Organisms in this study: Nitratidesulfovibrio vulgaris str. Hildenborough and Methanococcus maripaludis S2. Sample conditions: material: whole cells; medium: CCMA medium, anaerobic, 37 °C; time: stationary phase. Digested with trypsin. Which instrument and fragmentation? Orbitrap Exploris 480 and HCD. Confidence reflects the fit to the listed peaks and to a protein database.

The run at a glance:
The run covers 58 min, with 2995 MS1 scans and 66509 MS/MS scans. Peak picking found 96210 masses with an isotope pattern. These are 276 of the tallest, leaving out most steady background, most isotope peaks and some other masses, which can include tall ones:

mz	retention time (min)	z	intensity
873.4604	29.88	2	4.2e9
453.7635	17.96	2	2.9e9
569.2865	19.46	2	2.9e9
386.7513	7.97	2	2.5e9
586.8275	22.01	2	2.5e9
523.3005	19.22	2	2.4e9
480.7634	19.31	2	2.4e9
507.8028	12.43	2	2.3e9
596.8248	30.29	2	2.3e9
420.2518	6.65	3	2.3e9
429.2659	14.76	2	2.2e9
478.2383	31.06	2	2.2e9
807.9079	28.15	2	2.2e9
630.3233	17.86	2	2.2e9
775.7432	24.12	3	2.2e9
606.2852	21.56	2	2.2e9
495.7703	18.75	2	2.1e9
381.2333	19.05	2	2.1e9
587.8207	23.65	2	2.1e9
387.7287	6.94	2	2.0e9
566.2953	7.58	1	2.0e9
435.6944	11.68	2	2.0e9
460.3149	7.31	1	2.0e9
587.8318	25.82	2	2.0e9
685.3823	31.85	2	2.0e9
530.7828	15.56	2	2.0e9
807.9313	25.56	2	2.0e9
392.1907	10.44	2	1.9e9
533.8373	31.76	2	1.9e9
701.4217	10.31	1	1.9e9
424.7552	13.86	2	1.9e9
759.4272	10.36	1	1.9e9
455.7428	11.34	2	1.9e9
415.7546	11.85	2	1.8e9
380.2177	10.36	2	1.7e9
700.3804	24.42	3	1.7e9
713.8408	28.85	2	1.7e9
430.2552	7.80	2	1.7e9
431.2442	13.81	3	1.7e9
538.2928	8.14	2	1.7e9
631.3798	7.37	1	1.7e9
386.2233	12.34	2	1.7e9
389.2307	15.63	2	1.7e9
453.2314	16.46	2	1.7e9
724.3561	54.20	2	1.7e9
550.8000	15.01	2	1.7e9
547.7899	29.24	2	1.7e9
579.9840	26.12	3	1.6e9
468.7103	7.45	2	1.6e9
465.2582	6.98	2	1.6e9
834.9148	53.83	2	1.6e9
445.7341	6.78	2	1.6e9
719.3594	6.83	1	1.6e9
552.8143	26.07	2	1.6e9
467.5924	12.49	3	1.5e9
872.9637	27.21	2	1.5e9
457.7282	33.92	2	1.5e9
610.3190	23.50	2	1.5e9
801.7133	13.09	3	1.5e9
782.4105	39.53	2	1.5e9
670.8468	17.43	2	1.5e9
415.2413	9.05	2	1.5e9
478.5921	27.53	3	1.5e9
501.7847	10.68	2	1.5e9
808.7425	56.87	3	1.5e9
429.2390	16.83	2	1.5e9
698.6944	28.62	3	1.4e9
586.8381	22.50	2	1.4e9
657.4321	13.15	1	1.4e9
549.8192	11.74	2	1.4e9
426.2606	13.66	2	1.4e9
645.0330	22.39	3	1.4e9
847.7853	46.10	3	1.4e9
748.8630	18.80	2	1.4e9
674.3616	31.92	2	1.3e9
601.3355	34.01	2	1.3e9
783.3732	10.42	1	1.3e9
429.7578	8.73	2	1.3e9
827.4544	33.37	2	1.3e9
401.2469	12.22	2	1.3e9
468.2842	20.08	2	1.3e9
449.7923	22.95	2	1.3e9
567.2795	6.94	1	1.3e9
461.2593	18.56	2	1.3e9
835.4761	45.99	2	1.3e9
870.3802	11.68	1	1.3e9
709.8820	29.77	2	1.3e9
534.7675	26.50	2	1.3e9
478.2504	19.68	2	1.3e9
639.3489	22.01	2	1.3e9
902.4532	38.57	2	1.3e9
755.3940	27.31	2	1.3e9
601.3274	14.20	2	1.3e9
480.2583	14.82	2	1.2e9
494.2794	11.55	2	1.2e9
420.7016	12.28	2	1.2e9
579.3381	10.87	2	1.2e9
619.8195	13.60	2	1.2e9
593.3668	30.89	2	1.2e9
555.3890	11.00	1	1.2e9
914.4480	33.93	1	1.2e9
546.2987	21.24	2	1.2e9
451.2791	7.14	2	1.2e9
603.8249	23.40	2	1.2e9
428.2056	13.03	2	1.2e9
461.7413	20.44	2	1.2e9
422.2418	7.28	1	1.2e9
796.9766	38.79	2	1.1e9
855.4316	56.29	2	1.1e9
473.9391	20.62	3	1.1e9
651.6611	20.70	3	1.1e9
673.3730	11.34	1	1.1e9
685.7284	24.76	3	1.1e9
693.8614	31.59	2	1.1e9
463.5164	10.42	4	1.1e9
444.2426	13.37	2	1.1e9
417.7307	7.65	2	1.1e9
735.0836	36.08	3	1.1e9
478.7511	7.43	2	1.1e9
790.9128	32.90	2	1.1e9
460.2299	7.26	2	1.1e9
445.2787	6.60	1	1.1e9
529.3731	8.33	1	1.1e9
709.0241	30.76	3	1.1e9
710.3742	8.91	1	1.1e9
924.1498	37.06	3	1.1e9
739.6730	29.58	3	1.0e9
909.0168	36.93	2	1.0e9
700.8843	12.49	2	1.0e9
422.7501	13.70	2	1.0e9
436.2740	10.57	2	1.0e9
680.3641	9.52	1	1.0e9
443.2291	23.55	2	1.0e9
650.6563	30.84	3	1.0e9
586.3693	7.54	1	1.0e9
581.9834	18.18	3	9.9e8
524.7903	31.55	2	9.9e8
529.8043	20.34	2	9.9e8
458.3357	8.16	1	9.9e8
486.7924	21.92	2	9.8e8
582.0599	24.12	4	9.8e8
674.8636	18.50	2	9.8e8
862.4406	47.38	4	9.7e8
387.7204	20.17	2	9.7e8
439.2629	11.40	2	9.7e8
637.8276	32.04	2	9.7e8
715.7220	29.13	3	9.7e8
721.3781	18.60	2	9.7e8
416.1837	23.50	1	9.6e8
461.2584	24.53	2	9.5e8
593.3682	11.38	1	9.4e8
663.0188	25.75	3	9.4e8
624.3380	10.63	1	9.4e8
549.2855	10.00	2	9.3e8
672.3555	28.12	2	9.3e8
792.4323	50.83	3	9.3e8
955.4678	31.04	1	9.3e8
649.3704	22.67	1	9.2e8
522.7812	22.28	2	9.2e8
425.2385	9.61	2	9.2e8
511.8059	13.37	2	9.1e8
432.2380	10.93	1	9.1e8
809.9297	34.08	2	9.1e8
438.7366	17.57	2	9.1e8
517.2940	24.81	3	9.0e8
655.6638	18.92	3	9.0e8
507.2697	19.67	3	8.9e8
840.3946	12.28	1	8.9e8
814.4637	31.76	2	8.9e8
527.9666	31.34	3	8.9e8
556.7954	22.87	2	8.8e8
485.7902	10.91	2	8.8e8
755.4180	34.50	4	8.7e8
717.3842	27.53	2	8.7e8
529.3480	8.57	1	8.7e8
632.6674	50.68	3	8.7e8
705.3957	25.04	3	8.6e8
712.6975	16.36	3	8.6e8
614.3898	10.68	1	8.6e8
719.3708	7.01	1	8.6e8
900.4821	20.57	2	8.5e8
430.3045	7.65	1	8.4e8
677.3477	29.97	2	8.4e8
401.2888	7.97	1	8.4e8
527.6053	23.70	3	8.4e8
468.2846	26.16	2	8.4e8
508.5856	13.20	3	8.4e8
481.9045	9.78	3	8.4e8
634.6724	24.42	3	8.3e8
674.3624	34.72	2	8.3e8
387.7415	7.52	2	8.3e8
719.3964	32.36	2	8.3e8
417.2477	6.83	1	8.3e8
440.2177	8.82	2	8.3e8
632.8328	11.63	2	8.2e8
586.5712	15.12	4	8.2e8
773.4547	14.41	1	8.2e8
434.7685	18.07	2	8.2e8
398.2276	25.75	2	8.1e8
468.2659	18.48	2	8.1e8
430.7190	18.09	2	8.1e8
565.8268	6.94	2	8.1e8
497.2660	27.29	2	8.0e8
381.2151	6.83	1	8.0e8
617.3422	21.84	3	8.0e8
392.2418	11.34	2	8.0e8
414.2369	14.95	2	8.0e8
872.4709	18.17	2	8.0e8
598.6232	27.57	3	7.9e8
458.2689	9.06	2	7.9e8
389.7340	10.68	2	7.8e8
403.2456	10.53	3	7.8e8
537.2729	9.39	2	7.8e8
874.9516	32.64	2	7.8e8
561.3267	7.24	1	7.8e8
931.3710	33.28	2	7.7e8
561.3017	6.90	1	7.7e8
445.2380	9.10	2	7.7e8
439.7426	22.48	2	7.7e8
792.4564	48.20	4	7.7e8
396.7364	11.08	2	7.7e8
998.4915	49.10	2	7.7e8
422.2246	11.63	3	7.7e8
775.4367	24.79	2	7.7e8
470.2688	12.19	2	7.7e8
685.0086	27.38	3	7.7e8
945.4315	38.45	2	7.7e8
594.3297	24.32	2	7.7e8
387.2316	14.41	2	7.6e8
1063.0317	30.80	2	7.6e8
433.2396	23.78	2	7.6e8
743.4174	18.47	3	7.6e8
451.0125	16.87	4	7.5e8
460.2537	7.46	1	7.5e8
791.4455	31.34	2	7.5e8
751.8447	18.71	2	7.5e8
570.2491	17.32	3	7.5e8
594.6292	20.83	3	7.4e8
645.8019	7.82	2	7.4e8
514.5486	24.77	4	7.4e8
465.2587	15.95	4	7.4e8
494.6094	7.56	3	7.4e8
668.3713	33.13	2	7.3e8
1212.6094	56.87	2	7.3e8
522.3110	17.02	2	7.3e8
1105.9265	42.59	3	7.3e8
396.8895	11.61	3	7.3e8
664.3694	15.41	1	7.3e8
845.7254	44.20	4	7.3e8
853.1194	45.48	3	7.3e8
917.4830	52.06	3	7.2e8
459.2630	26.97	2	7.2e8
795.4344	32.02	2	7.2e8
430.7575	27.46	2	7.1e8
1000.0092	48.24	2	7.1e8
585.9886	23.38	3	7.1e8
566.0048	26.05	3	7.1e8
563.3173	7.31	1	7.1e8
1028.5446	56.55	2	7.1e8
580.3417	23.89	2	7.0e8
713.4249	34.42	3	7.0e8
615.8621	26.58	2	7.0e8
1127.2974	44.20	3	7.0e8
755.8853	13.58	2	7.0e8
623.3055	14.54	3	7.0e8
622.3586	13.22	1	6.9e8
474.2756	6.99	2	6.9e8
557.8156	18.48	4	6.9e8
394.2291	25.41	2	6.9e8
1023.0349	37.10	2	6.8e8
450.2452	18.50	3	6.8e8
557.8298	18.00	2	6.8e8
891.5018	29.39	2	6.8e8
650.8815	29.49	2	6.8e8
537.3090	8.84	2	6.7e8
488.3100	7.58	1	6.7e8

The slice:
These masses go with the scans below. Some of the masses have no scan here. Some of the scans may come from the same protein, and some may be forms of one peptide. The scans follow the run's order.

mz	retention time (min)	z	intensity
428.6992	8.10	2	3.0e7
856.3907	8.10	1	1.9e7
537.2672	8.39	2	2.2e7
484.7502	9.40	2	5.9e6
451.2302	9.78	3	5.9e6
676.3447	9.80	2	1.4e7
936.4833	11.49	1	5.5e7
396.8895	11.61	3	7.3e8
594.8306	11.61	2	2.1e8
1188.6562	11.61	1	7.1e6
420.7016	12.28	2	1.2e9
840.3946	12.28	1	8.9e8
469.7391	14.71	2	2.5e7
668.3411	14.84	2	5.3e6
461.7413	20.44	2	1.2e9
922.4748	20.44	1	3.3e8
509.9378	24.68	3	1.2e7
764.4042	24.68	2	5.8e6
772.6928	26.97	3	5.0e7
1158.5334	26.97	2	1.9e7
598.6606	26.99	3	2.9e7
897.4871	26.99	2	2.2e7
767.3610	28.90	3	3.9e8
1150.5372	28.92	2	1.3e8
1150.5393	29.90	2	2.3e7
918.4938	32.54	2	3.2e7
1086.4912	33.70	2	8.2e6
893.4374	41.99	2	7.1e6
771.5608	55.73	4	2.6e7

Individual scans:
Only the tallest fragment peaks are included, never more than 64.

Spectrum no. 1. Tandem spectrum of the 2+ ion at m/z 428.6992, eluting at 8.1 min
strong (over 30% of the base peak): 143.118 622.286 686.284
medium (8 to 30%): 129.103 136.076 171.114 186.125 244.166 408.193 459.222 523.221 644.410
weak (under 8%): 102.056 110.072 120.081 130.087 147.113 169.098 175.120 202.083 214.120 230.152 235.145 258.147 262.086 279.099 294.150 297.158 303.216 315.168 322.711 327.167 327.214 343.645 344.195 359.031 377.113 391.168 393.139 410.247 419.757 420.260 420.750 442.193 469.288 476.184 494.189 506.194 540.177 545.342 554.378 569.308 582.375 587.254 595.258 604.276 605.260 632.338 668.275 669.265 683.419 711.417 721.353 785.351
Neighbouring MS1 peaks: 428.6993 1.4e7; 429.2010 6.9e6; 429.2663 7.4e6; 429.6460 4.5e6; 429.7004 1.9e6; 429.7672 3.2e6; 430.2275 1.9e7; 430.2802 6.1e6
Best match: AVYDNM[+15.9949]K
Est. probability: 99%
Other possibilities: none
Source protein: Pyruvate:ferredoxin oxidoreductase (poR, Q726T1, Nitratidesulfovibrio vulgaris)
Peaks accounted for:
- y1-H2O, 129.103
- y1-NH3, 130.087
- imm. Y, 136.076
- a2, 143.118
- y1, 147.113
- b2, 171.114
- y2-CH4SO, 230.152
- internal-NM[+15.9949], 262.086
- internal-YD, 279.099
- y2, 294.150
- y5^2+, 343.645
- y3-CH4SO, 344.195
- internal-DNM[+15.9949], 377.113
- y3-NH3, 391.168
- y3, 408.193
- y4-CH4SO, 459.222
- y4-NH3, 506.194
- y4, 523.221
- internal-YDNM[+15.9949], 540.177
- y5-CH4SO, 622.286
- y5-H2O, 668.275
- y5-NH3, 669.265
- y5, 686.284
- y6-CH4SO, 721.353
- y6, 785.351

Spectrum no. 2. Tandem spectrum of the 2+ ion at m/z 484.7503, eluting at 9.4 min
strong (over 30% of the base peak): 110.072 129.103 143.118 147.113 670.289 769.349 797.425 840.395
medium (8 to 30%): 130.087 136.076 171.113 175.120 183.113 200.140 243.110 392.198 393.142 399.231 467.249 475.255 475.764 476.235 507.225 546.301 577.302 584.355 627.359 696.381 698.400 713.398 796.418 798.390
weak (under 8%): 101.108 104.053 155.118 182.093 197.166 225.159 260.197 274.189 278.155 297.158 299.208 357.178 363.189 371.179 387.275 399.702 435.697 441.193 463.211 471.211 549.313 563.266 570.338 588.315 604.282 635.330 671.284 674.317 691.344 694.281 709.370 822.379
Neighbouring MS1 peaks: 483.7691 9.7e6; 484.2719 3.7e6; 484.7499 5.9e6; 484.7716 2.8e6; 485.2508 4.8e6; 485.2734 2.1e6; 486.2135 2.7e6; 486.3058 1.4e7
Best match: KAVYDNMK
Est. probability: 99%
Other possibilities: none
Source protein: Pyruvate:ferredoxin oxidoreductase (poR, Q726T1, Nitratidesulfovibrio vulgaris)
Peaks accounted for:
- a1, 101.108
- imm. M, 104.053
- y1-H2O, 129.103
- y1-NH3, 130.087
- imm. Y, 136.076
- y1, 147.113
- b2-NH3, 183.113
- b2, 200.140
- y2, 278.155
- b3, 299.208
- y3, 392.198
- internal-YDN, 393.142
- parent-NH3^2+, 476.235
- y4, 507.225
- b5, 577.302
- y5, 670.289
- b6-NH3, 674.317
- b6, 691.344
- b7, 822.379
- y7, 840.395

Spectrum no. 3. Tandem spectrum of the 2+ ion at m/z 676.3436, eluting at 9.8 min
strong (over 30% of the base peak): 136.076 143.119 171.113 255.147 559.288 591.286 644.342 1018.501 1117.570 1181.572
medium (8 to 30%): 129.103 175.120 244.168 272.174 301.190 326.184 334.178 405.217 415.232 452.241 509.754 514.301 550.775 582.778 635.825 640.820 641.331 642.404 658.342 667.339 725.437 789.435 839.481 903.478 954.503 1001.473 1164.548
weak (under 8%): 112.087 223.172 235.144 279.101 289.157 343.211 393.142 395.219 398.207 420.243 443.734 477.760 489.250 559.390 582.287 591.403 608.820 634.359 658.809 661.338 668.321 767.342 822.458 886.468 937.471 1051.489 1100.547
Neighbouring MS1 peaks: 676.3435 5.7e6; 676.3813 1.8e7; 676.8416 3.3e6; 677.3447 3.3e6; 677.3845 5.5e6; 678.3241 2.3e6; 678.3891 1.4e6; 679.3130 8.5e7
Relative to scan 1, this peptide measures about 495.29 Da heavier. The peaks in common include that scan's b2. Shifted by that mass: scan 1's y1 to 642.404 (y6 here), y2 to 789.435 (y7 here), y3 to 903.478 (y8 here), y4 to 1018.501 (y9 here), y5 to 1181.572 (y10 here).
Best match: AVYDNM[+15.9949]KVNGPK
Est. probability: 99%
Other possibilities: none
Source protein: Pyruvate:ferredoxin oxidoreductase (poR, Q726T1, Nitratidesulfovibrio vulgaris)
Peaks accounted for:
- y1-H2O, 129.103
- imm. Y, 136.076
- a2, 143.119
- b2, 171.113
- y2, 244.168
- internal-YD, 279.101
- y3, 301.190
- b3, 334.178
- internal-YDN, 393.142
- y7^2+, 395.219
- y4-NH3, 398.207
- y4, 415.232
- y8-CH4SO^2+, 420.243
- y8-NH3^2+, 443.734
- y8^2+, 452.241
- internal-NM[+15.9949]KV, 489.250
- y9^2+, 509.754
- y5, 514.301
- y10-CH4SO^2+, 559.288
- y10-H2O^2+, 582.287
- y10-NH3^2+, 582.778
- y10^2+, 591.286
- y11-CH4SO^2+, 608.820
- y11^2+, 640.820
- y6, 642.404
- parent-CH4SO^2+, 644.342
- parent-H2O^2+, 667.339
- y7-CH4SO, 725.437
- y7, 789.435
- y8-CH4SO, 839.481
- y8, 903.478
- y9-CH4SO, 954.503
- y9-NH3, 1001.473
- y9, 1018.501
- b9, 1051.489
- y10-CH4SO, 1117.570
- y10-NH3, 1164.548
- y10, 1181.572

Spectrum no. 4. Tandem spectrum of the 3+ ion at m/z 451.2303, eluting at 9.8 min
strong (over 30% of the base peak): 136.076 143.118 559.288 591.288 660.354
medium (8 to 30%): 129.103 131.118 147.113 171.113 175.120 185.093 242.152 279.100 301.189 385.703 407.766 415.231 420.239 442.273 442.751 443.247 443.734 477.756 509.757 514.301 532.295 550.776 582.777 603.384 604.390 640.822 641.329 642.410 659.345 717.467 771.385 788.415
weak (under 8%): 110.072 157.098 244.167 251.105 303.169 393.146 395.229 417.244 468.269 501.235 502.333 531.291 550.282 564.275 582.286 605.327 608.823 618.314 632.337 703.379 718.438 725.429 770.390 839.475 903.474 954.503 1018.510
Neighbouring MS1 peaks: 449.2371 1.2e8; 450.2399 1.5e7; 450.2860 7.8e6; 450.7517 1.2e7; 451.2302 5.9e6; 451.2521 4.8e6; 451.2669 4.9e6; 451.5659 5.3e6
Same neutral mass as scan 3, at another charge and at about the same time. The peaks in common include scan 3's y3, y4, y5, y8, y9, y9^2+, y10^2+ and y11^2+.
Best match: AVYDNM[+15.9949]KVNGPK
Est. probability: 99%
Other possibilities: none
Source protein: Pyruvate:ferredoxin oxidoreductase (poR, Q726T1, Nitratidesulfovibrio vulgaris)
Peaks accounted for:
- y1-H2O, 129.103
- imm. Y, 136.076
- a2, 143.118
- y1, 147.113
- b2, 171.113
- y2, 244.167
- y3, 301.189
- internal-YDN, 393.146
- y4, 415.231
- y9-CH4SO^2+, 477.756
- y9^2+, 509.757
- y5, 514.301
- y10-CH4SO^2+, 559.288
- y10-H2O^2+, 582.286
- y10-NH3^2+, 582.777
- y10^2+, 591.288
- y11-CH4SO^2+, 608.823
- y11^2+, 640.822
- y11^2+ isotope, 641.329
- y7-CH4SO, 725.429
- y8-CH4SO, 839.475
- y8, 903.474
- y9-CH4SO, 954.503
- y9, 1018.510

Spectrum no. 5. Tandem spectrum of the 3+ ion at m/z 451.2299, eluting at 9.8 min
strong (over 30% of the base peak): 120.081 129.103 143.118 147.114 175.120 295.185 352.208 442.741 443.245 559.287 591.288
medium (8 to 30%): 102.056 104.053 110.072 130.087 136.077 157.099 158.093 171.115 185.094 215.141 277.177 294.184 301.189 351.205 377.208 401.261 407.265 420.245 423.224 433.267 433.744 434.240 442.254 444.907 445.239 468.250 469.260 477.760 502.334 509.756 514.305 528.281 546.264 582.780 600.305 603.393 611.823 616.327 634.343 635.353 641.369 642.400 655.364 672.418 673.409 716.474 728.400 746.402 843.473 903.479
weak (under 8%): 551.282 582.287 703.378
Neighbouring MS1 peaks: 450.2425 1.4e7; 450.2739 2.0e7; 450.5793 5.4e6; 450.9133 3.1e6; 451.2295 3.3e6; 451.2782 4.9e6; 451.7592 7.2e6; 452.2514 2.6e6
Same precursor as scan 4 and at about the same time. Shared peaks include that scan's b2, y1, y3, y5, y8, y9^2+ and y10^2+.
Best match: AVYDNM[+15.9949]KVNGPK
Est. probability: 99%
Other possibilities: none
Source protein: Pyruvate:ferredoxin oxidoreductase (poR, Q726T1, Nitratidesulfovibrio vulgaris)
Peaks accounted for:
- imm. M, 104.053
- y1-H2O, 129.103
- y1-NH3, 130.087
- imm. Y, 136.077
- a2, 143.118
- y1, 147.114
- b2, 171.115
- y3, 301.189
- y9-CH4SO^2+, 477.760
- y9^2+, 509.756
- y5, 514.305
- y10-CH4SO^2+, 559.287
- y10-H2O^2+, 582.287
- y10-NH3^2+, 582.780
- y10^2+, 591.288
- y6, 642.400
- y8, 903.479

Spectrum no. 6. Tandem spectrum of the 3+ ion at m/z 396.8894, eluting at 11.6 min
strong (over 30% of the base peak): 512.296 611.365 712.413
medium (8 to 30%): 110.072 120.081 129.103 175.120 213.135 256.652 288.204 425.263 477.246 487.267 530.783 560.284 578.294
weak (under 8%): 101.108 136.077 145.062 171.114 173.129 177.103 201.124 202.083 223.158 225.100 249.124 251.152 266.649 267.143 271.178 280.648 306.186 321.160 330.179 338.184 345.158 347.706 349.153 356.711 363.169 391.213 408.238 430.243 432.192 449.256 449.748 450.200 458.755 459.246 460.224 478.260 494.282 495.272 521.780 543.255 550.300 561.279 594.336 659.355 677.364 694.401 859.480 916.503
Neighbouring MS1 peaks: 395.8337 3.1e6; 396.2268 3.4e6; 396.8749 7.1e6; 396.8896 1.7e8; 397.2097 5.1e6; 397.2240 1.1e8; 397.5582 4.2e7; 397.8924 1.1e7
Best match: KSGGFTVSHLR
Est. probability: 99%
Other possibilities: none
Source protein: Pyruvate:ferredoxin oxidoreductase (poR, Q726T1, Nitratidesulfovibrio vulgaris)
Peaks accounted for:
- a1, 101.108
- imm. H, 110.072
- imm. F, 120.081
- internal-SG, 145.062
- internal-TV-CO, 173.129
- y1, 175.120
- internal-TV, 201.124
- internal-SGG, 202.083
- y3^2+, 213.135
- internal-HL-CO, 223.158
- internal-SH, 225.100
- internal-FT, 249.124
- internal-HL, 251.152
- y4^2+, 256.652
- y2-NH3, 271.178
- b6-H2O^2+, 280.648
- y2, 288.204
- y5^2+, 306.186
- b4, 330.179
- internal-SHL, 338.184
- y6-H2O^2+, 347.706
- internal-SGGF, 349.153
- y6^2+, 356.711
- internal-GGFT, 363.169
- parent-NH3^3+, 391.213
- y3-NH3, 408.238
- y3, 425.263
- y7^2+, 430.243
- a5, 449.256
- y8-H2O^2+, 449.748
- y8^2+, 458.755
- b5-NH3, 460.224
- b5, 477.246
- y9-H2O^2+, 478.260
- y9^2+, 487.267
- y4-H2O, 494.282
- y4-NH3, 495.272
- y4, 512.296
- y10-H2O^2+, 521.780
- y10^2+, 530.783
- a6, 550.300
- b6-H2O, 560.284
- b6, 578.294
- y5-NH3, 594.336
- y5, 611.365
- b7-H2O, 659.355
- b7, 677.364
- y6-H2O, 694.401
- y6, 712.413
- y7, 859.480
- y8, 916.503

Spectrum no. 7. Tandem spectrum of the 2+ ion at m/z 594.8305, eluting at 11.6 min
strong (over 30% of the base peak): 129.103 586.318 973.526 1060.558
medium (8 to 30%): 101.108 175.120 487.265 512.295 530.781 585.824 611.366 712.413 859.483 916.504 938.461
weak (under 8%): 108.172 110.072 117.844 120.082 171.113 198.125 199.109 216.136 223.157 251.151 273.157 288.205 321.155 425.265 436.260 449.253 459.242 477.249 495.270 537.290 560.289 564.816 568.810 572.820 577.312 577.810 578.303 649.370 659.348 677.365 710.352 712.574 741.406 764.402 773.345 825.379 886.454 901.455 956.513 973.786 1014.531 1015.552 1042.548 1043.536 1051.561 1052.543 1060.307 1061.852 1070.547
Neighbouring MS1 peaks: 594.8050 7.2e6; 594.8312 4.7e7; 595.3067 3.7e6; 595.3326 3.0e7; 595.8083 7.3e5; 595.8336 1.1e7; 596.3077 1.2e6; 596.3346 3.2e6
The same neutral mass as scan 6, at another charge and at about the same time. Recurring here: that scan's y3, y4, y5, y6, y7, y8, y9^2+ and y10^2+.
Best match: KSGGFTVSHLR
Est. probability: 99%
Other possibilities: none
Source protein: Pyruvate:ferredoxin oxidoreductase (poR, Q726T1, Nitratidesulfovibrio vulgaris)
Peaks accounted for:
- a1, 101.108
- imm. H, 110.072
- imm. F, 120.082
- y1, 175.120
- b2-H2O, 198.125
- b2-NH3, 199.109
- b2, 216.136
- internal-HL-CO, 223.157
- internal-HL, 251.151
- b3, 273.157
- y2, 288.205
- y3, 425.265
- a5, 449.253
- b5-H2O, 459.242
- b5, 477.249
- y9^2+, 487.265
- y4-NH3, 495.270
- y4, 512.295
- y10^2+, 530.781
- b6-H2O, 560.289
- b6, 578.303
- parent-H2O^2+, 585.824
- parent-NH3^2+, 586.318
- y5, 611.366
- a7, 649.370
- b7-H2O, 659.348
- b7, 677.365
- y6, 712.413
- b8, 764.402
- y7, 859.483
- b9, 901.455
- y8, 916.504
- y9, 973.526
- b10, 1014.531
- y10-H2O, 1042.548
- y10-NH3, 1043.536
- y10, 1060.558

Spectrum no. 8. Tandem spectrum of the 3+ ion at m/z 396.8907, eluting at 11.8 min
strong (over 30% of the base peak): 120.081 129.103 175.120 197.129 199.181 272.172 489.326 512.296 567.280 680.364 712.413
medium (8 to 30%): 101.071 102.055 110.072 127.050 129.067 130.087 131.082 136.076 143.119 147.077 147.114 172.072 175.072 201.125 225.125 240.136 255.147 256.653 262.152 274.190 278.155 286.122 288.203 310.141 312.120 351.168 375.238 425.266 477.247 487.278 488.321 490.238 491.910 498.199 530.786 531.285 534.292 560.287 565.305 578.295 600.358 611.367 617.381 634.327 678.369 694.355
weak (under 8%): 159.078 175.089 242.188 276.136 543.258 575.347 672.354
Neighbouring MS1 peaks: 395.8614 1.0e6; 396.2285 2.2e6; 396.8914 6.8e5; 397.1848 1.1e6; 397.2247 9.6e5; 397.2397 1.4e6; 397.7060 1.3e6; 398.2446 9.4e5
The same neutral mass as scan 7, at another charge and at about the same time. Shared peaks include that scan's b6, y1, y2, y3, y4, y5, y6 and y10^2+.
Best match: KSGGFTVSHLR
Est. probability: 99%
Other possibilities: none
Source protein: Pyruvate:ferredoxin oxidoreductase (poR, Q726T1, Nitratidesulfovibrio vulgaris)
Peaks accounted for:
- imm. H, 110.072
- imm. F, 120.081
- y1, 175.120
- b3-H2O, 255.147
- y4^2+, 256.653
- y2, 288.203
- y3, 425.266
- b5, 477.247
- y4, 512.296
- y10^2+, 530.786
- y10^2+ isotope, 531.285
- b6-H2O, 560.287
- b6, 578.295
- y5, 611.367
- y6, 712.413

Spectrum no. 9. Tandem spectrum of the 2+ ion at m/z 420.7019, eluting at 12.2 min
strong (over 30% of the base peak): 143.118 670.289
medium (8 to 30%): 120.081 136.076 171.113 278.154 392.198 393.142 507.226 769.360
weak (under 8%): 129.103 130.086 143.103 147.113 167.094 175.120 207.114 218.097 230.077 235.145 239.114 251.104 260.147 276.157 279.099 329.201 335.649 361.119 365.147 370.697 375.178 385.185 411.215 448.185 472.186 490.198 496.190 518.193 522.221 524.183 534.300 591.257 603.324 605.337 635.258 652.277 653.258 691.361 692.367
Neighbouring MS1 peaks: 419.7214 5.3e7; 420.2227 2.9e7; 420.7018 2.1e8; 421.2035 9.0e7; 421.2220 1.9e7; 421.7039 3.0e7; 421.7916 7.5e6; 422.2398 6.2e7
Relative to scan 1, this peptide measures about 15.99 Da lighter. Recurring here: scan 1's b2 and y1. Shifted by that mass, divided by the ion's charge: that scan's y2 to 278.154, y3 to 392.198, y4 to 507.226, y5 to 670.289, y5^2+ to 335.649.
Best match: AVYDNMK
Est. probability: 99%
Other possibilities: none
Source protein: Pyruvate:ferredoxin oxidoreductase (poR, Q726T1, Nitratidesulfovibrio vulgaris)
Peaks accounted for:
- y1-H2O, 129.103
- y1-NH3, 130.086
- imm. Y, 136.076
- a2, 143.118
- y1, 147.113
- b2, 171.113
- internal-DN, 230.077
- internal-YD-CO, 251.104
- y2, 278.154
- internal-YD, 279.099
- y5^2+, 335.649
- internal-DNM, 361.119
- y6^2+, 385.185
- y3, 392.198
- internal-YDN, 393.142
- y4-NH3, 490.198
- y4, 507.226
- internal-YDNM, 524.183
- y5-H2O, 652.277
- y5-NH3, 653.258
- y5, 670.289
- y6, 769.360

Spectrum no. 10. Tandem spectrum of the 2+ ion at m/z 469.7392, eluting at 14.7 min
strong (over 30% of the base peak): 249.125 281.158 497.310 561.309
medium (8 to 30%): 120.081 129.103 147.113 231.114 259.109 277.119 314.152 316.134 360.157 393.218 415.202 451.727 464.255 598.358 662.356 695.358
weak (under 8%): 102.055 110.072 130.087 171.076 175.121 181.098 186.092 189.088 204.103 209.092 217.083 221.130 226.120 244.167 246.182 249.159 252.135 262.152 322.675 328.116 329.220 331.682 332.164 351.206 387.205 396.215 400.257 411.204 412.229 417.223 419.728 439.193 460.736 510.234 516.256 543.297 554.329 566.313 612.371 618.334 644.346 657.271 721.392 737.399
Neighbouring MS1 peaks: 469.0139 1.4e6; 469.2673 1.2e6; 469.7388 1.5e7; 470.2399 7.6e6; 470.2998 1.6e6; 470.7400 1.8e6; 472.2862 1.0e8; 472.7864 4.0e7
Best match: EFTPAM[+15.9949]VK
Est. probability: 99%
Other possibilities: none
Source protein: Pyruvate:ferredoxin oxidoreductase (poR, Q726T1, Nitratidesulfovibrio vulgaris)
Peaks accounted for:
- a1, 102.055
- imm. F, 120.081
- y1-H2O, 129.103
- y1-NH3, 130.087
- y1, 147.113
- y2, 246.182
- a2, 249.125
- y5-CH4SO^2+, 249.159
- b2-H2O, 259.109
- b2, 277.119
- y5^2+, 281.158
- internal-PAM[+15.9949], 316.134
- y6-H2O^2+, 322.675
- y3-CH4SO, 329.220
- y6^2+, 331.682
- b3-H2O, 360.157
- y3, 393.218
- y7-H2O^2+, 396.215
- y4-CH4SO, 400.257
- internal-PAM[+15.9949]V, 415.202
- parent-H2O^2+, 460.736
- y4, 464.255
- y5-CH4SO, 497.310
- y5, 561.309
- y6-CH4SO, 598.358
- y6-H2O, 644.346
- y6, 662.356

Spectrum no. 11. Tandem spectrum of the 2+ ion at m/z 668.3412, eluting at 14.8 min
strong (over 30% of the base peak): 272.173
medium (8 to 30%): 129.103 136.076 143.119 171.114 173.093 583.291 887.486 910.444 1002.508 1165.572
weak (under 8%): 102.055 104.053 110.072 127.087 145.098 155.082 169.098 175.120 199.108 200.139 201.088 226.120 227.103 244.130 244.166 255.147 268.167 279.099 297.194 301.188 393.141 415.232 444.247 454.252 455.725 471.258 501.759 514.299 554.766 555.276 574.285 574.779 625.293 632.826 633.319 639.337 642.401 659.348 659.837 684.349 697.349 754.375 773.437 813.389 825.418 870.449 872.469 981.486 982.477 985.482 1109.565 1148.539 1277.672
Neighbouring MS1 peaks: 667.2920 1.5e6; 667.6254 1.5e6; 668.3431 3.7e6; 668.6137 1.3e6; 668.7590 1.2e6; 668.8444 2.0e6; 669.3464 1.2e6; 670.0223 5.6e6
Relative to scan 5, the neutral mass is about 16.00 Da lighter. Recurring here: that scan's b2, y3, y5 and y6. Moved by the same mass, divided by the ion's charge: scan 5's y8 to 887.486, y9^2+ to 501.759, y10^2+ to 583.291.
Best match: AVYDNMKVNGPK
Est. probability: 99%
Other possibilities: none
Source protein: Pyruvate:ferredoxin oxidoreductase (poR, Q726T1, Nitratidesulfovibrio vulgaris)
Peaks accounted for:
- imm. M, 104.053
- internal-GP-CO, 127.087
- y1-H2O, 129.103
- imm. Y, 136.076
- a2, 143.119
- internal-GP, 155.082
- b2, 171.114
- y2, 244.166
- internal-YD, 279.099
- y3, 301.188
- internal-YDN, 393.141
- y4, 415.232
- y8^2+, 444.247
- y9^2+, 501.759
- y5, 514.299
- y10-H2O^2+, 574.285
- y10-NH3^2+, 574.779
- y10^2+, 583.291
- y11^2+, 632.826
- y6, 642.401
- parent-NH3^2+, 659.837
- y7, 773.437
- y8-NH3, 870.449
- y8, 887.486
- y9-NH3, 985.482
- y9, 1002.508
- y10-NH3, 1148.539
- y10, 1165.572

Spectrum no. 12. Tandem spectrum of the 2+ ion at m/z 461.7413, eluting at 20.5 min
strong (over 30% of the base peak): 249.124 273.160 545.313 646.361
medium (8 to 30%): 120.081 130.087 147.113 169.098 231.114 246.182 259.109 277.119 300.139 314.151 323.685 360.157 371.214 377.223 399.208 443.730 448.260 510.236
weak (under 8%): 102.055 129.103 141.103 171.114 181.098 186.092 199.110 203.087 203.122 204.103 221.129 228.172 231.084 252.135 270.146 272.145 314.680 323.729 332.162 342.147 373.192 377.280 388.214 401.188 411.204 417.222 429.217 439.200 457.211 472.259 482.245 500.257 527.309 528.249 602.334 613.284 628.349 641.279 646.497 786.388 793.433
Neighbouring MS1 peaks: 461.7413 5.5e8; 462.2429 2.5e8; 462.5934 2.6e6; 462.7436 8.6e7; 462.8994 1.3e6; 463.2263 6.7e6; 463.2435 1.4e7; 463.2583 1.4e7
Relative to scan 10, this peptide measures about 16.00 Da lighter. Shared peaks include that scan's b2, y1 and y2. Moved by the same mass, divided by the ion's charge: scan 10's y3 to 377.223, y4 to 448.260, y5 to 545.313, y5^2+ to 273.160, y6 to 646.361.
Best match: EFTPAMVK
Est. probability: 99%
Other possibilities: none
Source protein: Pyruvate:ferredoxin oxidoreductase (poR, Q726T1, Nitratidesulfovibrio vulgaris)
Peaks accounted for:
- a1, 102.055
- imm. F, 120.081
- y1-H2O, 129.103
- y1-NH3, 130.087
- internal-PA-CO, 141.103
- y1, 147.113
- internal-PA, 169.098
- internal-TP-CO, 171.114
- internal-TP-H2O, 181.098
- internal-TP, 199.110
- internal-AM, 203.087
- y2-H2O, 228.172
- y2, 246.182
- a2, 249.124
- internal-TPA-H2O, 252.135
- b2-H2O, 259.109
- internal-TPA, 270.146
- y5^2+, 273.160
- b2, 277.119
- internal-PAM, 300.139
- y6-H2O^2+, 314.680
- y6^2+, 323.685
- b3-H2O, 360.157
- y3, 377.223
- y7-H2O^2+, 388.214
- internal-PAMV, 399.208
- internal-TPAM, 401.188
- y4, 448.260
- b4-H2O, 457.211
- b5-H2O, 528.249
- y5, 545.313
- y6-H2O, 628.349
- y6, 646.361
- y7, 793.433

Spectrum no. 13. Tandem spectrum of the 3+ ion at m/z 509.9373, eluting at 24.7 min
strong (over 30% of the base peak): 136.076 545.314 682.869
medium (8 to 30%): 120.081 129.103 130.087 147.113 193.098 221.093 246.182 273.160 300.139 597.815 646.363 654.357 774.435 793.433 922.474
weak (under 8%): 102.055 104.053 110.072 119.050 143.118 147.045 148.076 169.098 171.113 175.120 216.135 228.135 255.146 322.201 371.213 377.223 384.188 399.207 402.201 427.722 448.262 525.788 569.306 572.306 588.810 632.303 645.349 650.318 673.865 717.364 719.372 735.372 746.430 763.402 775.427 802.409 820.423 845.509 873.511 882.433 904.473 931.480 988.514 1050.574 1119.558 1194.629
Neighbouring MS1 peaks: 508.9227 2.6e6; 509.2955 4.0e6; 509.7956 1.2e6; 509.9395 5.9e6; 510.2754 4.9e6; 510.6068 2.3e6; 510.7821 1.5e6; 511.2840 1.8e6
Relative to scan 12, the neutral mass is about 605.32 Da heavier. Shared peaks include that scan's y1, y2, y3, y4, y5, y5^2+, y6 and y7. Moved by the same mass: scan 12's b2 to 882.433 (b8 here).
Best match: YGLGSKEFTPAMVK
Est. probability: 99%
Other possibilities: none
Source protein: Pyruvate:ferredoxin oxidoreductase (poR, Q726T1, Nitratidesulfovibrio vulgaris)
Peaks accounted for:
- imm. E, 102.055
- imm. M, 104.053
- imm. F, 120.081
- y1-H2O, 129.103
- y1-NH3, 130.087
- imm. Y, 136.076
- internal-GL-CO, 143.118
- y1, 147.113
- internal-PA, 169.098
- internal-GL, 171.113
- a2, 193.098
- internal-SK, 216.135
- b2, 221.093
- internal-GLG, 228.135
- y2, 246.182
- y5^2+, 273.160
- internal-PAM, 300.139
- y3, 377.223
- internal-PAMV, 399.207
- internal-GSKE, 402.201
- y4, 448.262
- y9^2+, 525.788
- y5, 545.314
- y10^2+, 569.306
- y11-H2O^2+, 588.810
- y11^2+, 597.815
- y12-H2O^2+, 645.349
- y6, 646.363
- y12^2+, 654.357
- y13-H2O^2+, 673.865
- y13^2+, 682.869
- b7-H2O, 717.364
- b7, 735.372
- y7-H2O, 775.427
- y7, 793.433
- b8, 882.433
- y8, 922.474
- y9, 1050.574
- y11, 1194.629

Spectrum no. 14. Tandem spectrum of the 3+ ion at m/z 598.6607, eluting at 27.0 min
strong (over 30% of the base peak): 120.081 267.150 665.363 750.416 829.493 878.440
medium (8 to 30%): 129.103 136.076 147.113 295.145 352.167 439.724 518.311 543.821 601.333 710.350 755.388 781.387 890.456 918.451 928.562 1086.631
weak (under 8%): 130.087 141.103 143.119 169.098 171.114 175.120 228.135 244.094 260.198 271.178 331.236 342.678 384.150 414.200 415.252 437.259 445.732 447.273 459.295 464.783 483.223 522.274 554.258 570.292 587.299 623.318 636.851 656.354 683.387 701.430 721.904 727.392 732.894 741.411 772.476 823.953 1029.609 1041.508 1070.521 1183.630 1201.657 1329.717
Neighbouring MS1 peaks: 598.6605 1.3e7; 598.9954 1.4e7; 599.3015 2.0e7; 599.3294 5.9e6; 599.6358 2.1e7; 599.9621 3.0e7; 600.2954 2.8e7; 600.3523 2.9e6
Best match: FFGLGADGTVGANKQAIK
Est. probability: 99%
Other possibilities: none
Source protein: Pyruvate:ferredoxin oxidoreductase (poR, Q726T1, Nitratidesulfovibrio vulgaris)
Peaks accounted for:
- imm. F, 120.081
- y1-H2O, 129.103
- y1-NH3, 130.087
- internal-GL-CO, 143.119
- y1, 147.113
- internal-GL, 171.114
- internal-GLG, 228.135
- internal-GAD, 244.094
- y2, 260.198
- a2, 267.150
- b2, 295.145
- y3, 331.236
- b3, 352.167
- y8^2+, 415.252
- y4, 459.295
- y9^2+, 464.783
- b5, 522.274
- y11^2+, 543.821
- y12^2+, 601.333
- y13^2+, 636.851
- y14-H2O^2+, 656.354
- y14^2+, 665.363
- y6, 701.430
- y15^2+, 721.904
- y16-H2O^2+, 741.411
- y16^2+, 750.416
- y7, 772.476
- y17^2+, 823.953
- y8, 829.493
- y9, 928.562
- y10, 1029.609
- y11, 1086.631
- y12, 1201.657
- y14, 1329.717
Likely also present: ERGPFPAYPASTFAER (3+, m/z 599.30): y1 175.120, b5 587.299, y5 623.318, y6 710.350, b7 755.388, y7 781.387, y8 878.440, b8 918.451, y9 1041.508

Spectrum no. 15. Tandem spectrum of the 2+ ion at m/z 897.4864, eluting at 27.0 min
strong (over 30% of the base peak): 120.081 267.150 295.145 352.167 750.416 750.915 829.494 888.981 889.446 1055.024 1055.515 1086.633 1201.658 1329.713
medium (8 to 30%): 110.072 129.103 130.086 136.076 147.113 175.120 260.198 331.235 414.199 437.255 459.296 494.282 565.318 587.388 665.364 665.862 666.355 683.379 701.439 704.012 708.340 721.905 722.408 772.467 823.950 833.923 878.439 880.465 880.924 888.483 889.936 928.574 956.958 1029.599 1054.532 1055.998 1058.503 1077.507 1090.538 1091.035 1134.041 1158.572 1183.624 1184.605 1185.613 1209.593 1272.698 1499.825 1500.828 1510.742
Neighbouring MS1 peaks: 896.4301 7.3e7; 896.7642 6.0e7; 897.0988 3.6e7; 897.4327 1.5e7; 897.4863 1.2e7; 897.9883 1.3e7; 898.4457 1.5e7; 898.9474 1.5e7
Same neutral mass as scan 14, at another charge and at about the same time. Shared peaks include scan 14's y8, y11, y12, y14, y14^2+, y15^2+, y16^2+ and y17^2+.
Best match: FFGLGADGTVGANKQAIK
Est. probability: 99%
Other possibilities: none
Source protein: Pyruvate:ferredoxin oxidoreductase (poR, Q726T1, Nitratidesulfovibrio vulgaris)
Peaks accounted for:
- imm. F, 120.081
- y1-H2O, 129.103
- y1-NH3, 130.086
- y1, 147.113
- y2, 260.198
- a2, 267.150
- b2, 295.145
- y3, 331.235
- b3, 352.167
- y4, 459.296
- y5, 587.388
- y14^2+, 665.364
- y14^2+ isotope, 665.862
- y6, 701.439
- b7, 708.340
- y15^2+, 721.905
- y15^2+ isotope, 722.408
- y16^2+, 750.416
- y16^2+ isotope, 750.915
- y7, 772.467
- y17^2+, 823.950
- y8, 829.494
- parent-H2O^2+, 888.483
- parent-NH3^2+, 888.981
- y11, 1086.633
- y12, 1201.658
- y13, 1272.698
- y14, 1329.713
- y16, 1499.825
- y16 isotope, 1500.828

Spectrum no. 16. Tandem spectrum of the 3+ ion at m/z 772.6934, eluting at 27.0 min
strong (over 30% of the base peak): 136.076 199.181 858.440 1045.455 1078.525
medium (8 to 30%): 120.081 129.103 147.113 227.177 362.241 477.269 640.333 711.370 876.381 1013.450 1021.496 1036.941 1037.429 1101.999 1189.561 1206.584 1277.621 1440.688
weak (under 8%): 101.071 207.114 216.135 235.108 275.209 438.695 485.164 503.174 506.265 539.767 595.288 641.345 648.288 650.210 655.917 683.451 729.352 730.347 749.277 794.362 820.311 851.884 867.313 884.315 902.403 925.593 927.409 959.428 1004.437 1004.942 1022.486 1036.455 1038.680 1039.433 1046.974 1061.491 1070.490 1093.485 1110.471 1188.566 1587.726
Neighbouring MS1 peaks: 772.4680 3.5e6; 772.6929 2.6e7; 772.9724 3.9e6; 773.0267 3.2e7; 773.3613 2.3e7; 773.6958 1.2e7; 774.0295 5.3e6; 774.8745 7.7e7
Best match: IIGDNTDM[+15.9949]YAQGYFAYDSKK
Est. probability: 99%
Other possibilities: none
Source protein: Pyruvate:ferredoxin oxidoreductase (poR, Q726T1, Nitratidesulfovibrio vulgaris)
Peaks accounted for:
- imm. Q, 101.071
- imm. F, 120.081
- y1-H2O, 129.103
- imm. Y, 136.076
- y1, 147.113
- a2, 199.181
- internal-YA-CO, 207.114
- internal-SK, 216.135
- b2, 227.177
- internal-YA, 235.108
- y2, 275.209
- y3, 362.241
- y4, 477.269
- y9^2+, 539.767
- y10-NH3^2+, 595.288
- y5, 640.333
- y6, 711.370
- b7, 729.352
- y13^2+, 794.362
- y14^2+, 851.884
- y7, 858.440
- b8, 876.381
- y15^2+, 902.403
- y16^2+, 959.428
- y18-CH4SO^2+, 1013.450
- y8, 1021.496
- y18-NH3^2+, 1036.941
- y18^2+, 1045.455
- y9-NH3, 1061.491
- y9, 1078.525
- y19-NH3^2+, 1093.485
- y19^2+, 1101.999
- y10-H2O, 1188.566
- y10-NH3, 1189.561
- y10, 1206.584
- y11, 1277.621
- y12, 1440.688
- y13, 1587.726

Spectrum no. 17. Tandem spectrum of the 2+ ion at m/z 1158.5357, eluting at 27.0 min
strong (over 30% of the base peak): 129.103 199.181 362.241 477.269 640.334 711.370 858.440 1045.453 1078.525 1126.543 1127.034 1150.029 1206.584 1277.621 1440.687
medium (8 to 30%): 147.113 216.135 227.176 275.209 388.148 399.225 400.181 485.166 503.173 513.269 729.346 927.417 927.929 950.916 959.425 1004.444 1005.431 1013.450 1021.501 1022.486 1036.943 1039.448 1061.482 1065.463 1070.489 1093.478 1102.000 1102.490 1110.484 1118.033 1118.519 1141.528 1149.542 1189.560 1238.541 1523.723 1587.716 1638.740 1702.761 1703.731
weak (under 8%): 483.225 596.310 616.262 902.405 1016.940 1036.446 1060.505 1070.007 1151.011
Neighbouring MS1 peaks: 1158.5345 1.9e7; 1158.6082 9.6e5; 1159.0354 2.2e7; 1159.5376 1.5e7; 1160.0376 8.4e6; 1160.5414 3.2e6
Same neutral mass as scan 16, in a different charge state and at about the same time. The peaks in common include that scan's y10, y11, y12, y13, y15^2+, y16^2+, y18^2+ and y19^2+.
Best match: IIGDNTDM[+15.9949]YAQGYFAYDSKK
Est. probability: 99%
Other possibilities: none
Source protein: Pyruvate:ferredoxin oxidoreductase (poR, Q726T1, Nitratidesulfovibrio vulgaris)
Peaks accounted for:
- y1-H2O, 129.103
- y1, 147.113
- a2, 199.181
- internal-SK, 216.135
- b2, 227.176
- y2, 275.209
- y3, 362.241
- internal-GDNT, 388.148
- b4, 399.225
- y4, 477.269
- b5, 513.269
- b6-H2O, 596.310
- y5, 640.334
- y6, 711.370
- b7, 729.346
- y7, 858.440
- y15^2+, 902.405
- y16-NH3^2+, 950.916
- y16^2+, 959.425
- y18-CH4SO^2+, 1013.450
- y17^2+, 1016.940
- y8, 1021.501
- y18-H2O^2+, 1036.446
- y18-NH3^2+, 1036.943
- b9, 1039.448
- y18^2+, 1045.453
- y9-H2O, 1060.505
- y9, 1078.525
- y19-NH3^2+, 1093.478
- y19^2+, 1102.000
- b10, 1110.484
- parent-NH3^2+, 1150.029
- y10-NH3, 1189.560
- y10, 1206.584
- b11, 1238.541
- y11, 1277.621
- y12, 1440.687
- y13-CH4SO, 1523.723
- y13, 1587.716
- y14, 1702.761

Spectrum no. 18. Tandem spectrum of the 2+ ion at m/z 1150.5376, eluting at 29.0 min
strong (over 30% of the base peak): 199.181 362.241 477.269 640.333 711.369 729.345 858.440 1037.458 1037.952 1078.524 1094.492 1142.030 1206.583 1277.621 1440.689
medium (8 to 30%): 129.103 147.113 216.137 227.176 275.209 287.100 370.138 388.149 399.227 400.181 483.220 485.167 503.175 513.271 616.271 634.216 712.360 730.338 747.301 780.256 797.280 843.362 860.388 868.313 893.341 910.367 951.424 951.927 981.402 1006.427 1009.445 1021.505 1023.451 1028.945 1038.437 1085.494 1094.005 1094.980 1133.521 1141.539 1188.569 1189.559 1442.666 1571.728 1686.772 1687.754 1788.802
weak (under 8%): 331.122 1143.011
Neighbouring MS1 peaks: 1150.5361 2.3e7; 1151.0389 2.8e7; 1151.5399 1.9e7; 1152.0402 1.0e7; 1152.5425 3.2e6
Compared with scan 17, this peptide measures about 16.00 Da lighter. Recurring here: scan 17's y5, y6, y7, y8, y9, y10, y11 and y12. Moved by the same mass, divided by the ion's charge: that scan's b9 to 1023.451, b10 to 1094.492, y13 to 1571.728, y14 to 1686.772, y16^2+ to 951.424.
Best match: IIGDNTDMYAQGYFAYDSKK
Est. probability: 99%
Other possibilities: none
Source protein: Pyruvate:ferredoxin oxidoreductase (poR, Q726T1, Nitratidesulfovibrio vulgaris)
Peaks accounted for:
- y1-H2O, 129.103
- y1, 147.113
- a2, 199.181
- internal-SK, 216.137
- b2, 227.176
- y2, 275.209
- internal-GDN, 287.100
- y3, 362.241
- internal-GDNT, 388.149
- b4, 399.227
- y4, 477.269
- b5, 513.271
- y5, 640.333
- y6, 711.369
- b7, 729.345
- b8-NH3, 843.362
- y7, 858.440
- b8, 860.388
- y16^2+, 951.424
- y16^2+ isotope, 951.927
- b9-NH3, 1006.427
- y8, 1021.505
- b9, 1023.451
- y18-NH3^2+, 1028.945
- y18^2+, 1037.458
- y18^2+ isotope, 1037.952
- y9, 1078.524
- y19^2+, 1094.005
- b10, 1094.492
- parent-H2O^2+, 1141.539
- parent-NH3^2+, 1142.030
- y10-H2O, 1188.569
- y10-NH3, 1189.559
- y10, 1206.583
- y11, 1277.621
- y12, 1440.689
- y13, 1571.728
- y14, 1686.772

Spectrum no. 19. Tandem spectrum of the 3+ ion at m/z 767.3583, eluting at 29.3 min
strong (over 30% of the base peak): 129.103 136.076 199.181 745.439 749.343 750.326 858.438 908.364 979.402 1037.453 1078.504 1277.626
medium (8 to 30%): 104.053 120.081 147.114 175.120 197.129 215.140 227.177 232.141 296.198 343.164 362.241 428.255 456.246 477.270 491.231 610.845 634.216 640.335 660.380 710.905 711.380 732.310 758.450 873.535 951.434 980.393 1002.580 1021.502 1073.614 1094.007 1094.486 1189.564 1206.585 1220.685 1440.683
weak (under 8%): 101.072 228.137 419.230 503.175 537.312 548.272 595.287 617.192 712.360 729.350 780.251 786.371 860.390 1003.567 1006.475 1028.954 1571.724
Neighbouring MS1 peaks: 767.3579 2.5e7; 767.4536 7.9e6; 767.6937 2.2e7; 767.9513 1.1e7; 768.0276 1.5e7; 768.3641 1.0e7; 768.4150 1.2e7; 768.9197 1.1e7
Same neutral mass as scan 18, in a different charge state and at about the same time. Shared peaks include scan 18's y8, y10, y11, y12, y13, y16^2+, y18^2+ and y19^2+.
Best match: IIGDNTDMYAQGYFAYDSKK
Est. probability: 99%
Other possibilities: none
Source protein: Pyruvate:ferredoxin oxidoreductase (poR, Q726T1, Nitratidesulfovibrio vulgaris)
Peaks accounted for:
- imm. Q, 101.072
- imm. M, 104.053
- imm. F, 120.081
- y1-H2O, 129.103
- imm. Y, 136.076
- y1, 147.114
- a2, 199.181
- b2, 227.177
- y3, 362.241
- y4, 477.270
- y10-NH3^2+, 595.287
- y5, 640.335
- y6, 711.380
- b7, 729.350
- y13^2+, 786.371
- y7, 858.438
- b8, 860.390
- y16^2+, 951.434
- y8, 1021.502
- y18-NH3^2+, 1028.954
- y18^2+, 1037.453
- y19^2+, 1094.007
- b10, 1094.486
- y10-NH3, 1189.564
- y10, 1206.585
- y11, 1277.626
- y12, 1440.683
- y13, 1571.724
Likely also present: ITVFAEKPGFVIGR (2+, m/z 767.45): y1 175.120, b2 215.140, y2 232.141, y7 745.439, y8 873.535, y9 1002.580, y10 1073.614, y11 1220.685

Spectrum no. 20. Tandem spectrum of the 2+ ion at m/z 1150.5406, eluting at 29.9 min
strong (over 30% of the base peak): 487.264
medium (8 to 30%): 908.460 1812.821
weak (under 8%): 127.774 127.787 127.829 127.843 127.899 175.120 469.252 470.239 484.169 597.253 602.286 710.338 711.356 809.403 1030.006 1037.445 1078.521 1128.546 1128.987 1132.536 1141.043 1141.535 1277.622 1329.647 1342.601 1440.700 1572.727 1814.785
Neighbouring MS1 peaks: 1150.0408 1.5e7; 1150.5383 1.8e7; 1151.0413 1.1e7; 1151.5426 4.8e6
Same precursor as scan 18. Recurring here: that scan's y6, y9, y11, y12 and y18^2+.
Best match: IIGDNTDMYAQGYFAYDSKK
Est. probability: 90%
Other possibilities: none
Source protein: Pyruvate:ferredoxin oxidoreductase (poR, Q726T1, Nitratidesulfovibrio vulgaris)
Peaks accounted for:
- y6, 711.356
- y18^2+, 1037.445
- y9, 1078.521
- parent-H2O^2+, 1141.535
- y11, 1277.622
- y12, 1440.700

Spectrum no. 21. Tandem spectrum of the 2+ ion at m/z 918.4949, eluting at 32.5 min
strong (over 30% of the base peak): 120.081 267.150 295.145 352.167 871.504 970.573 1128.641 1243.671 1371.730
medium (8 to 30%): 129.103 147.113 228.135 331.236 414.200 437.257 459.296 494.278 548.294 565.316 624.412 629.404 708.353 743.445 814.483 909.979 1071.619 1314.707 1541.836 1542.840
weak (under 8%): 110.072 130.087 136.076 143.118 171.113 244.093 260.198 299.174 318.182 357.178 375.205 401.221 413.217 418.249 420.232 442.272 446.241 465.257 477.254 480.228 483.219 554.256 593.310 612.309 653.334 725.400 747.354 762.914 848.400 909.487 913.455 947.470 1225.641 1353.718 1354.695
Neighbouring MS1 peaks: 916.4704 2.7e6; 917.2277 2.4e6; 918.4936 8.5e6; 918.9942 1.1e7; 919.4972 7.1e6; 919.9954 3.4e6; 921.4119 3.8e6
Compared with scan 14, the neutral mass is about 42.01 Da heavier. Shared peaks include that scan's b2, b3, y1, y2, y3 and y4. Shifted by that mass: scan 14's y6 to 743.445, y7 to 814.483, y8 to 871.504, y9 to 970.573, y10 to 1071.619.
Best match: FFGLGADGTVGANK[+42.0106]QAIK
Est. probability: 99%
Other possibilities: none
Source protein: Pyruvate:ferredoxin oxidoreductase (poR, Q726T1, Nitratidesulfovibrio vulgaris)
Peaks accounted for:
- imm. F, 120.081
- y1-H2O, 129.103
- y1-NH3, 130.087
- imm. K(ac), 143.118
- y1, 147.113
- internal-GL, 171.113
- internal-GLG, 228.135
- internal-GAD, 244.093
- y2, 260.198
- a2, 267.150
- b2, 295.145
- internal-K[+42.0106]Q, 299.174
- internal-FGL, 318.182
- y3, 331.236
- b3, 352.167
- internal-LGAD, 357.178
- internal-FGLG, 375.205
- internal-NK[+42.0106]Q, 413.217
- a4, 437.257
- y4-NH3, 442.272
- y4, 459.296
- b4, 465.257
- a6, 565.316
- b6, 593.310
- y5, 629.404
- y6, 743.445
- b8-H2O, 747.354
- y16-NH3^2+, 762.914
- y7, 814.483
- b9-H2O, 848.400
- y8, 871.504
- parent-H2O^2+, 909.487
- parent-NH3^2+, 909.979
- b10-H2O, 947.470
- y9, 970.573
- y10, 1071.619
- y11, 1128.641
- y12, 1243.671
- y13, 1314.707
- y14-H2O, 1353.718
- y14-NH3, 1354.695
- y14, 1371.730
- y16, 1541.836
- y16 isotope, 1542.840

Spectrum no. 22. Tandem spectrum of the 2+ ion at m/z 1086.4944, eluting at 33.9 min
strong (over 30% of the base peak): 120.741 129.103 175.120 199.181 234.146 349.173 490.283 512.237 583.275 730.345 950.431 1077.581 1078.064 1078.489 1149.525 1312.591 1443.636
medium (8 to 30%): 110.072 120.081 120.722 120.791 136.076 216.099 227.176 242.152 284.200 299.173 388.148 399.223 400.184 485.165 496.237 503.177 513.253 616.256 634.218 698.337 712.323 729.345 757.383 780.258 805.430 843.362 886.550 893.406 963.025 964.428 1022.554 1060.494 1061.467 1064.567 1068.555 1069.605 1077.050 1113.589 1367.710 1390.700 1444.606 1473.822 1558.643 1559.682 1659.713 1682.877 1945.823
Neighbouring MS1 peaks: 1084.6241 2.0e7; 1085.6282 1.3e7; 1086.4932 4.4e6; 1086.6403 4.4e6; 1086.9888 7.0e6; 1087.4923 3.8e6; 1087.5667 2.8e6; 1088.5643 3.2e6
Compared with scan 19, the neutral mass is about 128.08 Da lighter. The peaks in common include that scan's b2 and b7. Moved by the same mass: scan 19's y7 to 730.345 (y6 here), y8 to 893.406 (y7 here), y10 to 1078.489 (y9 here), y11 to 1149.525 (y10 here), y12 to 1312.591 (y11 here).
Best match: IIGDNTDMYAQGYFAYDSK
Est. probability: 99%
Other possibilities: none
Source protein: Pyruvate:ferredoxin oxidoreductase (poR, Q726T1, Nitratidesulfovibrio vulgaris)
Peaks accounted for:
- imm. F, 120.081
- y1-H2O, 129.103
- imm. Y, 136.076
- a2, 199.181
- internal-NT, 216.099
- b2, 227.176
- y2, 234.146
- b3, 284.200
- y3, 349.173
- internal-GDNT, 388.148
- b4, 399.223
- internal-IGDN, 400.184
- b5-NH3, 496.237
- y4, 512.237
- y5, 583.275
- b7-NH3, 712.323
- b7, 729.345
- y6, 730.345
- b8-NH3, 843.362
- y7, 893.406
- y8, 950.431
- y9-NH3, 1061.467
- y9, 1078.489
- y10, 1149.525
- y11, 1312.591
- y12, 1443.636
- y14, 1659.713

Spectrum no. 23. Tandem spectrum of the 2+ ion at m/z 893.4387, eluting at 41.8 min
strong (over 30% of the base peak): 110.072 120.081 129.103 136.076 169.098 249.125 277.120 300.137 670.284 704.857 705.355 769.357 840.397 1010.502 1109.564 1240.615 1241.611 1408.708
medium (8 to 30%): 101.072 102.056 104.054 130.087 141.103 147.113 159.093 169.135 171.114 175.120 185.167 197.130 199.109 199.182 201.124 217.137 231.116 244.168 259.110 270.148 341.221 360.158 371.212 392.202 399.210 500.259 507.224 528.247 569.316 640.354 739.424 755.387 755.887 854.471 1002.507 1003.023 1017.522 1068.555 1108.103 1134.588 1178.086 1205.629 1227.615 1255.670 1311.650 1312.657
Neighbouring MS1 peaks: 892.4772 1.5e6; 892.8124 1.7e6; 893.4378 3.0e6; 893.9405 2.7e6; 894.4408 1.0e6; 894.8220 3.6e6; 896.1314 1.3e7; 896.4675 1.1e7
Against scan 2, this peptide measures about 817.38 Da heavier. Recurring here: scan 2's y1, y3, y4, y5 and y7. Moved by the same mass: that scan's b2 to 1017.522 (b9 here).
Best match: EFTPAMVK[+42.0106]AVYDNMK
Est. probability: 99%
Other possibilities: none
Source protein: Pyruvate:ferredoxin oxidoreductase (poR, Q726T1, Nitratidesulfovibrio vulgaris)
Peaks accounted for:
- a1, 102.056
- imm. M, 104.054
- imm. F, 120.081
- y1-H2O, 129.103
- y1-NH3, 130.087
- imm. Y, 136.076
- internal-PA-CO, 141.103
- y1, 147.113
- internal-PA, 169.098
- internal-AV, 171.114
- internal-TP, 199.109
- internal-MV, 231.116
- a2, 249.125
- b2-H2O, 259.110
- internal-TPA, 270.148
- b2, 277.120
- internal-PAM, 300.137
- internal-VK[+42.0106]A, 341.221
- b3-H2O, 360.158
- y3, 392.202
- internal-PAMV, 399.210
- b9-H2O^2+, 500.259
- y4, 507.224
- b5-H2O, 528.247
- internal-PAMVK[+42.0106], 569.316
- internal-PAMVK[+42.0106]A, 640.354
- y5, 670.284
- y12^2+, 704.857
- y12^2+ isotope, 705.355
- y13^2+, 755.387
- y13^2+ isotope, 755.887
- y6, 769.357
- y7, 840.397
- y8, 1010.502
- b9, 1017.522
- y9, 1109.564
- y10, 1240.615
- y10 isotope, 1241.611
- y11, 1311.650
- y11 isotope, 1312.657
- y12, 1408.708

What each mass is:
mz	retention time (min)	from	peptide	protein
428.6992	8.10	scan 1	AVYDNM[+15.9949]K	poR
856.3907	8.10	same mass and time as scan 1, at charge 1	AVYDNM[+15.9949]K	poR
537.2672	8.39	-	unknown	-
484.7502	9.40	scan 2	KAVYDNMK	poR
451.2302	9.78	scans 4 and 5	AVYDNM[+15.9949]KVNGPK	poR
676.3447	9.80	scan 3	AVYDNM[+15.9949]KVNGPK	poR
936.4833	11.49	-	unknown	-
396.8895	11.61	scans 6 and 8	KSGGFTVSHLR	poR
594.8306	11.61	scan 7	KSGGFTVSHLR	poR
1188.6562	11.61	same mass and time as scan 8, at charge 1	KSGGFTVSHLR	poR
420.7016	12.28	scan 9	AVYDNMK	poR
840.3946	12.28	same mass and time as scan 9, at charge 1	AVYDNMK	poR
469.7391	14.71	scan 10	EFTPAM[+15.9949]VK	poR
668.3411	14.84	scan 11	AVYDNMKVNGPK	poR
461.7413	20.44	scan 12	EFTPAMVK	poR
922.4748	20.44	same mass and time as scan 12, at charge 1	EFTPAMVK	poR
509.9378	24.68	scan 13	YGLGSKEFTPAMVK	poR
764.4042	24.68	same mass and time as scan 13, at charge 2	YGLGSKEFTPAMVK	poR
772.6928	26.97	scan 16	IIGDNTDM[+15.9949]YAQGYFAYDSKK	poR
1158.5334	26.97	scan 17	IIGDNTDM[+15.9949]YAQGYFAYDSKK	poR
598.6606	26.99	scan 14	FFGLGADGTVGANKQAIK	poR
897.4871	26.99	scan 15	FFGLGADGTVGANKQAIK	poR
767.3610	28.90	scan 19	IIGDNTDMYAQGYFAYDSKK	poR
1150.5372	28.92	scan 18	IIGDNTDMYAQGYFAYDSKK	poR
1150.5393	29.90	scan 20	IIGDNTDMYAQGYFAYDSKK	poR
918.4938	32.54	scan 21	FFGLGADGTVGANK[+42.0106]QAIK	poR
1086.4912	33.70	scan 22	IIGDNTDMYAQGYFAYDSK	poR
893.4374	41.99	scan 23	EFTPAMVK[+42.0106]AVYDNMK	poR
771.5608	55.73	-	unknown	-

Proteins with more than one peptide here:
- Scans 1, 2, 3, 4, 5, 6, 7, 8, 9, 10, 11, 12, 13, 14, 15, 16, 17, 18, 19, 20, 21, 22 and 23: 10 peptides of Pyruvate:ferredoxin oxidoreductase (poR, Q726T1, Nitratidesulfovibrio vulgaris). These scans cover residues 362-387 and 421-468 of its 1215 residues.